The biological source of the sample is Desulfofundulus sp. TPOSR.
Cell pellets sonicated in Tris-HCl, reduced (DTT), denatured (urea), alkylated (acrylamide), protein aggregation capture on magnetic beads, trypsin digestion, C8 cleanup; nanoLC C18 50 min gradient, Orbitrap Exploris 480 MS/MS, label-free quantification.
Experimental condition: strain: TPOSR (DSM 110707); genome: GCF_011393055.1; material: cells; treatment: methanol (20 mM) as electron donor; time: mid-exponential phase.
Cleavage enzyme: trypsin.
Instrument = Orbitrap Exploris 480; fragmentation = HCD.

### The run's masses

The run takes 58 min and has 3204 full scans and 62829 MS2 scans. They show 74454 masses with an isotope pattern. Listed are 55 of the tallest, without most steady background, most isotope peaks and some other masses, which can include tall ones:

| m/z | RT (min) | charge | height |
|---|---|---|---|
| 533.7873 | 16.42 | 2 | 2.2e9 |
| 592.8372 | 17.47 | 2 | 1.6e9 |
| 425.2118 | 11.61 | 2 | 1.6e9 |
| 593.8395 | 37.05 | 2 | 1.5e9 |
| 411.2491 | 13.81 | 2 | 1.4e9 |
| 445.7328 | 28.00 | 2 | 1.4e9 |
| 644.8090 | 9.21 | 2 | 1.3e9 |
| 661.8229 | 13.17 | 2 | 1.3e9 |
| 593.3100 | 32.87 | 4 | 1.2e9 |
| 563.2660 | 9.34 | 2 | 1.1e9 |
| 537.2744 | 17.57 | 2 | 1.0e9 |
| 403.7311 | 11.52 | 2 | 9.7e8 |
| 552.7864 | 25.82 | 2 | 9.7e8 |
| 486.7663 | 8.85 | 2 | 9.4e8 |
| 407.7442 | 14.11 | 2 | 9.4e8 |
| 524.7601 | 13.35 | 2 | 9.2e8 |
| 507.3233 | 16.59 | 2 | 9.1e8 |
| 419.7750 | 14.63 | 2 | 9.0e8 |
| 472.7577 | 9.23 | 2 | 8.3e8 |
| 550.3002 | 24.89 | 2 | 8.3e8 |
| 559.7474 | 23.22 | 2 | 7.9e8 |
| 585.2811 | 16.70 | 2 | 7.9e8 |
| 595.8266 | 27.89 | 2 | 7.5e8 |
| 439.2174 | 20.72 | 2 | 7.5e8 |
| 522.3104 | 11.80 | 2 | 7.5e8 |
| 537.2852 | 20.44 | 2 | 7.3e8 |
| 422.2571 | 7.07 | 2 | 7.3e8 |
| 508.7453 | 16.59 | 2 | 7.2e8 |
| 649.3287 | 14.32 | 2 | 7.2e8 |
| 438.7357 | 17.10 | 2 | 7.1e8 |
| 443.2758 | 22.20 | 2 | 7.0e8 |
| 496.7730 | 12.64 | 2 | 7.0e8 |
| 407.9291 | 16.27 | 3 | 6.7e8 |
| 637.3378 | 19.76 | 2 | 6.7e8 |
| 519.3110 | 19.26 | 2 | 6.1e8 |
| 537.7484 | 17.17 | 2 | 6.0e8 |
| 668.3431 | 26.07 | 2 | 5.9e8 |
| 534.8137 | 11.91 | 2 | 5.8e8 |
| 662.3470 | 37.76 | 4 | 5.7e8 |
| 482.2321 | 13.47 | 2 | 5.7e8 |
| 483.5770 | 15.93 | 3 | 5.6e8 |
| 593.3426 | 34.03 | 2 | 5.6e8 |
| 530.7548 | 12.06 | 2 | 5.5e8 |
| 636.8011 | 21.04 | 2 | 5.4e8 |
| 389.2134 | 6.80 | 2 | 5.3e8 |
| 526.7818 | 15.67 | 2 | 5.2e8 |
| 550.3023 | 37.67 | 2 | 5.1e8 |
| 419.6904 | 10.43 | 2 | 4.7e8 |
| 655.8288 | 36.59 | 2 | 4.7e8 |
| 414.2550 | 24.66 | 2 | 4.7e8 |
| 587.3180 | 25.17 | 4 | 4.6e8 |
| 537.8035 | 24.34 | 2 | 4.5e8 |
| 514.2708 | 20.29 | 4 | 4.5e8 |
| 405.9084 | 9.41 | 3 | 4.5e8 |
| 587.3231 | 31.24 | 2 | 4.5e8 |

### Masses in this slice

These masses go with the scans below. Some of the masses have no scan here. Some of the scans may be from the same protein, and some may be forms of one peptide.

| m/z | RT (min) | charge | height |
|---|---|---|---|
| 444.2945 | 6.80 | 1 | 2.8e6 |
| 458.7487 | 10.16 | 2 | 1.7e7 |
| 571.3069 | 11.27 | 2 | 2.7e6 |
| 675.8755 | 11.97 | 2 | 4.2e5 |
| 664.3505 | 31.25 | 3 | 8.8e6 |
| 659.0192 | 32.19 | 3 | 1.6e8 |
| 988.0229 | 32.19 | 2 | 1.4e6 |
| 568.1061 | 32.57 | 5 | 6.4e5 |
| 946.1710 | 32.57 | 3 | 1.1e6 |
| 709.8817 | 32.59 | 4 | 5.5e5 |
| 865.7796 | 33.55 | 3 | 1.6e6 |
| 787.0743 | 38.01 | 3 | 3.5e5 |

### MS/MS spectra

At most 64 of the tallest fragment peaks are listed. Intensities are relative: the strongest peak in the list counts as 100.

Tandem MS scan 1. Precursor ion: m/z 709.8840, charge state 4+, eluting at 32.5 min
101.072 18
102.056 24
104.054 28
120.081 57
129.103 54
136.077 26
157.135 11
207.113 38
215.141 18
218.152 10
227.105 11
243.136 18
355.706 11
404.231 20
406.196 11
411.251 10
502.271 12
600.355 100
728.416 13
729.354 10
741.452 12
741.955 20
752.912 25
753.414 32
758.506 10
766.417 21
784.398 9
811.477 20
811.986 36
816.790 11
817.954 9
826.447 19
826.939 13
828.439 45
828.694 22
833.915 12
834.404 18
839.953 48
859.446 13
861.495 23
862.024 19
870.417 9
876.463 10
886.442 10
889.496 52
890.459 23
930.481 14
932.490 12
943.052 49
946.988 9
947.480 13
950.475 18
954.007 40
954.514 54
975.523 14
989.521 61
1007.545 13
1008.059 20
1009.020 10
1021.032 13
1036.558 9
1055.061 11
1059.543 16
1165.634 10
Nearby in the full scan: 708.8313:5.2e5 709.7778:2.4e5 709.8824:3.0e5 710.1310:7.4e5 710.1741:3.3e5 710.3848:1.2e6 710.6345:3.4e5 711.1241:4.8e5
Annotation: 218.15 is y2 +AK; 404.23 is y3 +W; 600.36 is y5 +PV; 728.42 is y6 +Q; 859.45 is y7 +M; 930.48 is y8 +A; 1059.54 is y9 +E; 411.25 is b7++; 766.42 is b13++; 839.95 is b14++ +F; 889.50 is b15++ +V; 954.01 is b16++ +E; 989.52 is b17++ +A; 1055.06 is b18++ +M; 129.10 is y1-H2O; 886.44 is y15-H2O++; 101.07 is imm. Q; 102.06 is imm. E; 104.05 is imm. M; 120.08 is imm. F; 954.51 is b16++ 13C
Potential peptides: {"IKVHELTPEERQAFVEAMQPVWAK": "90%"}
From: C4-dicarboxylate-binding protein DctP (SAMN02745219_01625, A0A1M6G534, Desulfofundulus thermosubterraneus)

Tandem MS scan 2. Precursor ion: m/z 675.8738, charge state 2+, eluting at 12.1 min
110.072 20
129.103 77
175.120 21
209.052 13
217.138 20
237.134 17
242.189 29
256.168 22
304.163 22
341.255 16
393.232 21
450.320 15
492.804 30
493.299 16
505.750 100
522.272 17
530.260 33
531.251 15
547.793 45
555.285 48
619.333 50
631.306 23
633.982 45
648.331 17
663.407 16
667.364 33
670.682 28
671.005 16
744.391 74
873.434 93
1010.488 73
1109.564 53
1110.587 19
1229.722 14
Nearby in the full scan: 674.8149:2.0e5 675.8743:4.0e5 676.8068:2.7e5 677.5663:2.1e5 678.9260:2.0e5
Annotation: 175.12 is y1 +R; 304.16 is y2 +E; 530.26 is y4 +PE; 631.31 is y5 +T; 744.39 is y6 +L; 873.43 is y7 +E; 1010.49 is y8 +H; 505.75 is y8++; 1109.56 is y9 +V; 555.29 is y9++; 619.33 is y10++ +K; 242.19 is b2 +IK; 341.26 is b3 +V; 667.36 is precursor-NH3++; 237.13 is internal VH; 110.07 is imm. H
Potential peptides: {"IKVHELTPEER": "99%"}
From: C4-dicarboxylate-binding protein DctP (SAMN02745219_01625, A0A1M6G534, Desulfofundulus thermosubterraneus)

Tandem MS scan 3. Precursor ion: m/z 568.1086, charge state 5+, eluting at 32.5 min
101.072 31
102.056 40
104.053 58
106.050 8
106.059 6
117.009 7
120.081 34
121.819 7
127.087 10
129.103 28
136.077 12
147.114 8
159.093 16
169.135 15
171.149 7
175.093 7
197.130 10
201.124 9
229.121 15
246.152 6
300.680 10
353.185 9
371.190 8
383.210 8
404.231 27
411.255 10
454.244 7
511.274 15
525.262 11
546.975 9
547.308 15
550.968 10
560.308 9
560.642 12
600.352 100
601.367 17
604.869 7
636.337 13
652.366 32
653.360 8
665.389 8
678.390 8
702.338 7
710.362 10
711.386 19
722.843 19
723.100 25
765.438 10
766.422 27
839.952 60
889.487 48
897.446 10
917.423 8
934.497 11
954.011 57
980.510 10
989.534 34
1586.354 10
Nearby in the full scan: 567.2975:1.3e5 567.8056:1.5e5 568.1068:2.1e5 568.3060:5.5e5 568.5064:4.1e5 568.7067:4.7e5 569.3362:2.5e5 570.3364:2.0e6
The same neutral mass as scan 1, in a different charge state and at about the same time. The peaks in common include that scan's b7++, b13++, b14++, b15++, b16++, b17++, y3 and y5.
Annotation: 147.11 is y1 +K; 404.23 is y3 +WA; 600.35 is y5 +PV; 300.68 is y5++; 411.26 is b7++; 766.42 is b13++; 511.27 is b13+++; 839.95 is b14++ +F; 560.31 is b14+++; 889.49 is b15++ +V; 954.01 is b16++ +E; 636.34 is b16+++; 989.53 is b17++ +A; 129.10 is y1-H2O; 201.12 is y2-NH3; 711.39 is y6-NH3; 980.51 is b17-H2O++; 169.14 is internal PV-CO; 197.13 is internal PV; 229.12 is internal VE; 383.21 is internal PVW; 454.24 is internal PVWA; 101.07 is imm. Q; 102.06 is imm. E; 104.05 is imm. M; 120.08 is imm. F; 159.09 is imm. W; 560.64 is b14+++ 13C
Potential peptides: {"IKVHELTPEERQAFVEAMQPVWAK": "90%"}
From: C4-dicarboxylate-binding protein DctP (SAMN02745219_01625, A0A1M6G534, Desulfofundulus thermosubterraneus)

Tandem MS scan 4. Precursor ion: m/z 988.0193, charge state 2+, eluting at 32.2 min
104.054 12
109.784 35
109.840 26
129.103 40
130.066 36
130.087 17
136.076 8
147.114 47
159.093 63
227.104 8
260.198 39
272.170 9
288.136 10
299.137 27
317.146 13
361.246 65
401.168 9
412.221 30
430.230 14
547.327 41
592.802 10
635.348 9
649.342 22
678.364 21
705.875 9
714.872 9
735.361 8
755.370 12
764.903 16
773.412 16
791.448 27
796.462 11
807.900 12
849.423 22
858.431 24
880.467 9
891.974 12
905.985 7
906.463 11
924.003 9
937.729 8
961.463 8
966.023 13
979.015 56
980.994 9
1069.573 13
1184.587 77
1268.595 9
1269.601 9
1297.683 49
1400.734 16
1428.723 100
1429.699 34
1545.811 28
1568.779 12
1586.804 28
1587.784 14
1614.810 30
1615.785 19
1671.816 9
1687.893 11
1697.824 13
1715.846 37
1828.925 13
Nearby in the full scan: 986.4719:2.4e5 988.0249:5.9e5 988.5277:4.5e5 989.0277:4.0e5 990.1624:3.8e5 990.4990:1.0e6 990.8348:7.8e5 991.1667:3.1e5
Annotation: 147.11 is y1 +K; 260.20 is y2 +I; 361.25 is y3 +T; 547.33 is y4 +W; 678.36 is y5 +M; 791.45 is y6 +I; 906.46 is y7 +D; 1545.81 is y13; 773.41 is y13++; 880.47 is y15++ +TI; 924.00 is y16++ +S; 317.15 is b4; 430.23 is b5 +I; 796.46 is b8 +PLR; 1069.57 is b11 +GSE; 1184.59 is b12 +D; 592.80 is b12++; 1297.68 is b13 +I; 649.34 is b13++; 1428.72 is b14 +M; 714.87 is b14++; 1614.81 is b15 +W; 807.90 is b15++; 1715.85 is b16 +T; 858.43 is b16++; 1828.93 is b17 +I; 129.10 is y1-H2O; 130.09 is y1-NH3; 764.90 is y13-NH3++; 299.14 is b4-H2O; 412.22 is b5-H2O; 1697.82 is b16-H2O; 849.42 is b16-H2O++; 1586.80 is a15; 979.02 is precursor-H2O++; 288.14 is internal WT; 104.05 is imm. M; 159.09 is imm. W
Potential peptides: {"GASTIPLRGSEDIMWTIK": "90%"}
From: Dissimilatory adenylylsulfate reductase beta subunit (SAMN02745219_03057, A0A1M6L4Y0, Desulfofundulus thermosubterraneus)

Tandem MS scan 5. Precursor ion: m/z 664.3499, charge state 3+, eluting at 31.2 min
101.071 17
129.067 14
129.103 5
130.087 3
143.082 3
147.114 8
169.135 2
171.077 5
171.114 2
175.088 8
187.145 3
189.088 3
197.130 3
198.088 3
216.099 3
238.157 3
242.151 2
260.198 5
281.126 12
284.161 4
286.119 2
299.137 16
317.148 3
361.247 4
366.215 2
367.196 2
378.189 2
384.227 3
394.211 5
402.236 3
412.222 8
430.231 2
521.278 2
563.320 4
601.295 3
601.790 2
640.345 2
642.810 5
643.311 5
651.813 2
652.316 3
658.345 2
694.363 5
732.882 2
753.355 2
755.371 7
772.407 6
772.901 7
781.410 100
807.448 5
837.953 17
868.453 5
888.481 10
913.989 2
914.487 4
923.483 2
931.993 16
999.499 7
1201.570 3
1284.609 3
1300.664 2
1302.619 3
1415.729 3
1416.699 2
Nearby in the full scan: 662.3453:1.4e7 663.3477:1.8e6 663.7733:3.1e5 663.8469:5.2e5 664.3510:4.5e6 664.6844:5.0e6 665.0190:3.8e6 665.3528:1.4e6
Relative to scan 4, the neutral mass is about 16.00 Da heavier. Recurring here: scan 4's b4, b5, y1, y2 and y3. Shifted by that mass, divided by the ion's charge: that scan's y4 to 563.32, y5 to 694.36, y6 to 807.45, y13++ to 781.41, y15++ to 888.48.
Annotation: 147.11 is y1 +K; 260.20 is y2 +I; 361.25 is y3 +T; 563.32 is y4 +W[Oxidation]; 694.36 is y5 +M; 807.45 is y6 +I; 732.88 is y12++; 781.41 is y13++ +P; 837.95 is y14++ +I; 888.48 is y15++ +T; 931.99 is y16++ +S; 129.07 is b2 +GA; 216.10 is b3 +S; 317.15 is b4 +T; 430.23 is b5 +I; 129.10 is y1-H2O; 130.09 is y1-NH3; 772.41 is y13-H2O++; 772.90 is y13-NH3++; 198.09 is b3-H2O; 299.14 is b4-H2O; 412.22 is b5-H2O; 640.35 is b13-H2O++; 101.07 is a2; 402.24 is a5; 658.35 is precursor-H2O+++; 171.08 is internal ST-H2O; 189.09 is internal ST
Potential peptides: {"GASTIPLRGSEDIMW[Oxidation]TIK": "55%", "GASTIPLRGSEDIM[Oxidation]WTIK": "45%"}
From: Dissimilatory adenylylsulfate reductase beta subunit (SAMN02745219_03057, A0A1M6L4Y0, Desulfofundulus thermosubterraneus)

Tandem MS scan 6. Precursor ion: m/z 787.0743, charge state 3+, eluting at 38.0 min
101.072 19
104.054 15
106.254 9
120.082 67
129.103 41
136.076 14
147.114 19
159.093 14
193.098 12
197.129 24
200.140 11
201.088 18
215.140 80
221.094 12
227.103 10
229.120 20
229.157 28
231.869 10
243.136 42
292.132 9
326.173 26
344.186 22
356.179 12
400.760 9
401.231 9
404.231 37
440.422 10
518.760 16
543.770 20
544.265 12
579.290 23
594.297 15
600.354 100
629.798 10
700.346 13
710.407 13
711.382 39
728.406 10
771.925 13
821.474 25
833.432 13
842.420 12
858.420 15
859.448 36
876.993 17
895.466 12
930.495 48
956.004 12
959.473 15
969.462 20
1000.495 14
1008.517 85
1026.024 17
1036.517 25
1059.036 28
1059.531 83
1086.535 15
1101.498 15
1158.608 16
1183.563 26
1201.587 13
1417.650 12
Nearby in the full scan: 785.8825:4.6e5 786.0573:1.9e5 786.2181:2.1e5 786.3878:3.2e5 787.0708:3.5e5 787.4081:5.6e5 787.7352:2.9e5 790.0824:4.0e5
Compared with scan 3, the neutral mass is about 477.31 Da lighter. Shared peaks include that scan's y1, y3 and y5.
Annotation: 147.11 is y1 +K; 404.23 is y3 +WA; 600.35 is y5 +PV; 728.41 is y6 +Q; 859.45 is y7 +M; 930.50 is y8 +A; 1059.53 is y9 +E; 1158.61 is y10 +V; 895.47 is y15++; 1008.52 is y17++ +PE; 1059.04 is y18++ +T; 243.14 is b2 +EL; 344.19 is b3 +T; 1201.59 is b10; 129.10 is y1-H2O; 200.14 is y2-H2O; 711.38 is y6-NH3; 842.42 is y7-NH3; 326.17 is b3-H2O; 1036.52 is b9-H2O; 518.76 is b9-H2O++; 1183.56 is b10-H2O; 215.14 is a2; 197.13 is internal PV; 201.09 is internal EA; 227.10 is internal PE; 229.12 is internal VE; 101.07 is imm. Q; 104.05 is imm. M; 120.08 is imm. F; 159.09 is imm. W
Potential peptides: {"ELTPEERQAFVEAMQPVWAK": "90%"}
From: C4-dicarboxylate-binding protein DctP (SAMN02745219_01625, A0A1M6G534, Desulfofundulus thermosubterraneus)

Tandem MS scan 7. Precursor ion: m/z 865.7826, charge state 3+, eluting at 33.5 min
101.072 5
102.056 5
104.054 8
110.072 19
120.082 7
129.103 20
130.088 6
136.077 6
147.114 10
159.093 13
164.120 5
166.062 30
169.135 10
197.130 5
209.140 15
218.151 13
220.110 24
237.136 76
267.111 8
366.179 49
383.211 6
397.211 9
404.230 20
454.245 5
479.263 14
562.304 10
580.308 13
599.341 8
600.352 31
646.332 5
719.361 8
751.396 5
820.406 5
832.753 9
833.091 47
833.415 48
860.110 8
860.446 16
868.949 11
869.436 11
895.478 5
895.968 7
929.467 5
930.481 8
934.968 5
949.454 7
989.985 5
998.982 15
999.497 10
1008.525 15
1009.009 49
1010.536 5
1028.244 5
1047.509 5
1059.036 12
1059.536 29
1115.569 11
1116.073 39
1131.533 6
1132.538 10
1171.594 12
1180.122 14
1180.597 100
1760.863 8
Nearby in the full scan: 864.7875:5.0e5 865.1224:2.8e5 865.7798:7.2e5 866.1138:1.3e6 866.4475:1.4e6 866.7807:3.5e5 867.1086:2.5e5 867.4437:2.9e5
Against scan 6, this peptide measures about 236.12 Da heavier. Recurring here: that scan's y1, y3, y5, y8, y9 and y18++. Moved by the same mass: that scan's b2 to 479.26 (b4 here), b3 to 580.31 (b5 here).
Annotation: 147.11 is y1 +K; 218.15 is y2 +A; 404.23 is y3 +W; 600.35 is y5 +PV; 930.48 is y8 +AMQ; 1059.54 is y9 +E; 1059.04 is y18++; 1115.57 is y19++ +L; 832.75 is y21+++ +HE; 237.14 is b2 +VH; 366.18 is b3 +E; 479.26 is b4 +L; 580.31 is b5 +T; 719.36 is b12++; 833.42 is b14++ +VE; 868.95 is b15++ +A; 129.10 is y1-H2O; 130.09 is y1-NH3; 999.50 is y17-H2O++; 1171.59 is y20-NH3++; 562.30 is b5-H2O; 989.99 is b17-NH3++; 1180.60 is b20-H2O++; 209.14 is a2; 860.11 is precursor-NH3+++; 169.14 is internal PV-CO; 197.13 is internal PV; 267.11 is internal HE; 383.21 is internal PVW; 454.25 is internal PVWA; 101.07 is imm. Q; 102.06 is imm. E; 104.05 is imm. M; 110.07 is imm. H; 120.08 is imm. F; 159.09 is imm. W; 860.45 is precursor-NH3+++ 13C
Potential peptides: {"VHELTPEERQAFVEAMQPVWAK": "90%"}
From: C4-dicarboxylate-binding protein DctP (SAMN02745219_01625, A0A1M6G534, Desulfofundulus thermosubterraneus)

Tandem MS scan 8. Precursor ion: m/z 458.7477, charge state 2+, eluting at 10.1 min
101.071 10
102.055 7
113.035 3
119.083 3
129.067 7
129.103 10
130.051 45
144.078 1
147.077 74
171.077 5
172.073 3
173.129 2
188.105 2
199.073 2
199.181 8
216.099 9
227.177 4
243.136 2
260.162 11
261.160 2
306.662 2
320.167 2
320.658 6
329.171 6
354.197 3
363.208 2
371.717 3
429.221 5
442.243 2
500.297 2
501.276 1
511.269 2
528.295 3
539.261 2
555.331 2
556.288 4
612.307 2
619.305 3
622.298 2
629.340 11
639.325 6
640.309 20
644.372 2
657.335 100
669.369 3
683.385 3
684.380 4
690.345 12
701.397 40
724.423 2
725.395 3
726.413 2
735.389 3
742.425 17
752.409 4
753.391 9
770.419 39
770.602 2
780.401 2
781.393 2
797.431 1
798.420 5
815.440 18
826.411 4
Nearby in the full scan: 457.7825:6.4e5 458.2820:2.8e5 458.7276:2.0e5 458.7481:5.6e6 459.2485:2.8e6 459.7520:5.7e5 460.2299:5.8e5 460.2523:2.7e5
Annotation: 147.08 is y1 +Q; 260.16 is y2 +I; 644.37 is y5 +RVE; 701.40 is y6 +G; 815.44 is y7 +N; 216.10 is b2 +TN; 429.22 is b4 +GR; 528.30 is b5 +V; 657.34 is b6 +E; 329.17 is b6++; 770.42 is b7 +I; 129.07 is y1-H2O; 130.05 is y1-NH3; 243.14 is y2-NH3; 683.39 is y6-H2O; 797.43 is y7-H2O; 798.42 is y7-NH3; 199.07 is b2-NH3; 511.27 is b5-NH3; 639.33 is b6-H2O; 640.31 is b6-NH3; 320.17 is b6-H2O++; 320.66 is b6-NH3++; 752.41 is b7-H2O; 753.39 is b7-NH3; 188.11 is a2; 500.30 is a5; 629.34 is a6; 742.43 is a7; 144.08 is internal NG-CO; 172.07 is internal NG; 442.24 is internal GRVE; 101.07 is imm. Q; 102.06 is imm. E
Potential peptides: {"TNGRVEIQ": "99%"}
From: C4-dicarboxylate-binding protein DctP (SAMN02745219_01625, A0A1M6G534, Desulfofundulus thermosubterraneus)

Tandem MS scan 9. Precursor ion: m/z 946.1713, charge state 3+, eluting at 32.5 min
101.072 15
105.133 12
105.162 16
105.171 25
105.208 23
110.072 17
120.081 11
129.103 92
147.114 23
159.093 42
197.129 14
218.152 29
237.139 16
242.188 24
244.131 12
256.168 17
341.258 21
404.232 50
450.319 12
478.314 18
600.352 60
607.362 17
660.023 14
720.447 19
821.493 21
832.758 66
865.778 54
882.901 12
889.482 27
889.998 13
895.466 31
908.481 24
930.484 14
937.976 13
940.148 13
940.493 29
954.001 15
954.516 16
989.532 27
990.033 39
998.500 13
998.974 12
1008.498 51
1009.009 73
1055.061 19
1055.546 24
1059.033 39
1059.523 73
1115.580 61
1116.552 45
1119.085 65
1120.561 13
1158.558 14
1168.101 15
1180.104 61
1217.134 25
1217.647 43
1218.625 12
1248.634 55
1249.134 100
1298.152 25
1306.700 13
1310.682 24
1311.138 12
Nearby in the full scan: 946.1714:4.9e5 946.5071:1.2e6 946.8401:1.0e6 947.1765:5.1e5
Same neutral mass as scan 3, at another charge and at about the same time. The peaks in common include that scan's b15++, b16++, b17++, y1, y3 and y5.
Annotation: 147.11 is y1 +K; 218.15 is y2 +A; 404.23 is y3 +W; 600.35 is y5 +PV; 930.48 is y8 +AMQ; 1059.52 is y9 +E; 895.47 is y15++; 1008.50 is y17++ +PE; 1059.03 is y18++ +T; 1115.58 is y19++ +L; 1180.10 is y20++ +E; 1248.63 is y21++ +H; 832.76 is y21+++; 1298.15 is y22++ +V; 865.78 is y22+++; 908.48 is y23+++ +K; 242.19 is b2 +IK; 341.26 is b3 +V; 478.31 is b4 +H; 607.36 is b5 +E; 720.45 is b6 +L; 821.49 is b7 +T; 889.48 is b15++; 954.00 is b16++ +E; 989.53 is b17++ +A; 1055.06 is b18++ +M; 1119.09 is b19++ +Q; 1217.13 is b21++ +PV; 129.10 is y1-H2O; 450.32 is a4; 940.49 is precursor-NH3+++; 197.13 is internal PV; 237.14 is internal VH; 101.07 is imm. Q; 110.07 is imm. H; 120.08 is imm. F; 159.09 is imm. W; 990.03 is b17++ 13C; 1009.01 is y17++ 13C; 1249.13 is y21++ 13C
Potential peptides: {"IKVHELTPEERQAFVEAMQPVWAK": "99%"}
From: C4-dicarboxylate-binding protein DctP (SAMN02745219_01625, A0A1M6G534, Desulfofundulus thermosubterraneus)

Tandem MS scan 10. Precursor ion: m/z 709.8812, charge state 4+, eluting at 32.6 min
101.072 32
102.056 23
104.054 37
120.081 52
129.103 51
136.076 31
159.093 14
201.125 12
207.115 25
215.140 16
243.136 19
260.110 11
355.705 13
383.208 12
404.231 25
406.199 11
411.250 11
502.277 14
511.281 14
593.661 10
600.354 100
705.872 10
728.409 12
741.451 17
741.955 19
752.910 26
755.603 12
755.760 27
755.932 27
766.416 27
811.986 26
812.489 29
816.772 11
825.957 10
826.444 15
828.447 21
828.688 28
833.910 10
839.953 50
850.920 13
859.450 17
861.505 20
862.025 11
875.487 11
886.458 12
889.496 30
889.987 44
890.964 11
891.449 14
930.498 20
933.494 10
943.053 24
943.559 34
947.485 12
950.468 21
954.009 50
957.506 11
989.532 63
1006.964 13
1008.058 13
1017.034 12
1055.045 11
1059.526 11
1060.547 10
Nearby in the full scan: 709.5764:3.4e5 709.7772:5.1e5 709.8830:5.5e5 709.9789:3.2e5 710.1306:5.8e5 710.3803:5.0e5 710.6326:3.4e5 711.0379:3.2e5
The same neutral mass as scan 9, in a different charge state and at about the same time. Recurring here: that scan's b15++, b16++, b17++, b18++, y3, y5, y8 and y9.
Annotation: 404.23 is y3 +WAK; 600.35 is y5 +PV; 728.41 is y6 +Q; 859.45 is y7 +M; 930.50 is y8 +A; 1059.53 is y9 +E; 411.25 is b7++; 766.42 is b13++; 511.28 is b13+++; 839.95 is b14++ +F; 889.50 is b15++ +V; 954.01 is b16++ +E; 989.53 is b17++ +A; 1055.05 is b18++ +M; 129.10 is y1-H2O; 201.13 is y2-NH3; 886.46 is y15-H2O++; 215.14 is internal LT; 243.14 is internal EL; 260.11 is internal MQ; 383.21 is internal PVW; 101.07 is imm. Q; 102.06 is imm. E; 104.05 is imm. M; 120.08 is imm. F; 159.09 is imm. W
Potential peptides: {"IKVHELTPEERQAFVEAMQPVWAK": "90%"}
From: C4-dicarboxylate-binding protein DctP (SAMN02745219_01625, A0A1M6G534, Desulfofundulus thermosubterraneus)

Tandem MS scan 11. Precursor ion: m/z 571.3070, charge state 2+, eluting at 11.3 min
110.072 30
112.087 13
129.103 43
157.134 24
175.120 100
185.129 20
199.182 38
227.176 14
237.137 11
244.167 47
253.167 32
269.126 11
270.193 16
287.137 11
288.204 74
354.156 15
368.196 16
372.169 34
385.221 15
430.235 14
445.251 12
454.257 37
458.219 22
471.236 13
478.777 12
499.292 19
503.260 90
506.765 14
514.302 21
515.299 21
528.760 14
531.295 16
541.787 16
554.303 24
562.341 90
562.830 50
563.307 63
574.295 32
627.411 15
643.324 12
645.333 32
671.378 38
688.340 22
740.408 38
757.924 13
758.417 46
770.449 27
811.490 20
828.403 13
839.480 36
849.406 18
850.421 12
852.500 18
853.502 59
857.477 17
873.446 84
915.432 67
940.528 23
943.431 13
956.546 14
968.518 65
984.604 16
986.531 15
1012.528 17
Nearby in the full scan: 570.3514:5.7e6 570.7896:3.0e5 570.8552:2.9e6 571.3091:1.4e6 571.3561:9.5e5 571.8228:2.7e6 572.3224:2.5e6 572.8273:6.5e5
Annotation: 244.17 is y2 +PK; 499.29 is y5 +PGT; 671.38 is y7 +TA; 770.45 is y8 +V; 454.26 is y9++ +H; 372.17 is b3 +FSH; 471.24 is b4 +V; 643.32 is b6 +TA; 129.10 is y1-H2O; 445.25 is y9-H2O++; 354.16 is b3-H2O; 110.07 is imm. H
Potential peptides: {"FSHVTAPGTPK": "90%"}
From: a variant or close relative of C4-dicarboxylate-binding protein DctP (SAMN02745219_01625, A0A1M6G534, Desulfofundulus thermosubterraneus)
Another precursor seems to contribute: LRDINGAVER [z=2] - 175.12 is y1; 270.19 is b2; 385.22 is b3; 531.30 is y5; 645.33 is y6; 740.41 is b7; 758.42 is y7; 839.48 is b8; 873.45 is y8; 968.52 is b9

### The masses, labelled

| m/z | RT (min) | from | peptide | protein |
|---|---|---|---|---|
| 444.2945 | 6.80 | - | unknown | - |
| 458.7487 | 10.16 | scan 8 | TNGRVEIQ | C4-dicarboxylate-binding protein DctP (A0A1M6G534) |
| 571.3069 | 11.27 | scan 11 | FSHVTAPGTPK | a variant or close relative of C4-dicarboxylate-binding protein DctP (A0A1M6G534) |
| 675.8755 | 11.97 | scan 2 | IKVHELTPEER | C4-dicarboxylate-binding protein DctP (A0A1M6G534) |
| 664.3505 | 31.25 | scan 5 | GASTIPLRGSEDIMW[Oxidation]TIK (site uncertain) | Dissimilatory adenylylsulfate reductase beta subunit (A0A1M6L4Y0) |
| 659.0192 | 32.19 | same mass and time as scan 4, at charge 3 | GASTIPLRGSEDIMWTIK | Dissimilatory adenylylsulfate reductase beta subunit (A0A1M6L4Y0) |
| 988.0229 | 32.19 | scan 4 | GASTIPLRGSEDIMWTIK | Dissimilatory adenylylsulfate reductase beta subunit (A0A1M6L4Y0) |
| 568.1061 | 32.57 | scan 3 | IKVHELTPEERQAFVEAMQPVWAK | C4-dicarboxylate-binding protein DctP (A0A1M6G534) |
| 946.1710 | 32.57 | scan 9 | IKVHELTPEERQAFVEAMQPVWAK | C4-dicarboxylate-binding protein DctP (A0A1M6G534) |
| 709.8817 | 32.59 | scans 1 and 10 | IKVHELTPEERQAFVEAMQPVWAK | C4-dicarboxylate-binding protein DctP (A0A1M6G534) |
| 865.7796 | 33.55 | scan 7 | VHELTPEERQAFVEAMQPVWAK | C4-dicarboxylate-binding protein DctP (A0A1M6G534) |
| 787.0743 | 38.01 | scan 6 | ELTPEERQAFVEAMQPVWAK | C4-dicarboxylate-binding protein DctP (A0A1M6G534) |

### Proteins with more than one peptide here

- Scans 1, 2, 3, 6, 7, 8, 9, 10 and 11: 6 peptides of C4-dicarboxylate-binding protein DctP (SAMN02745219_01625, A0A1M6G534, Desulfofundulus thermosubterraneus) or of its close relatives.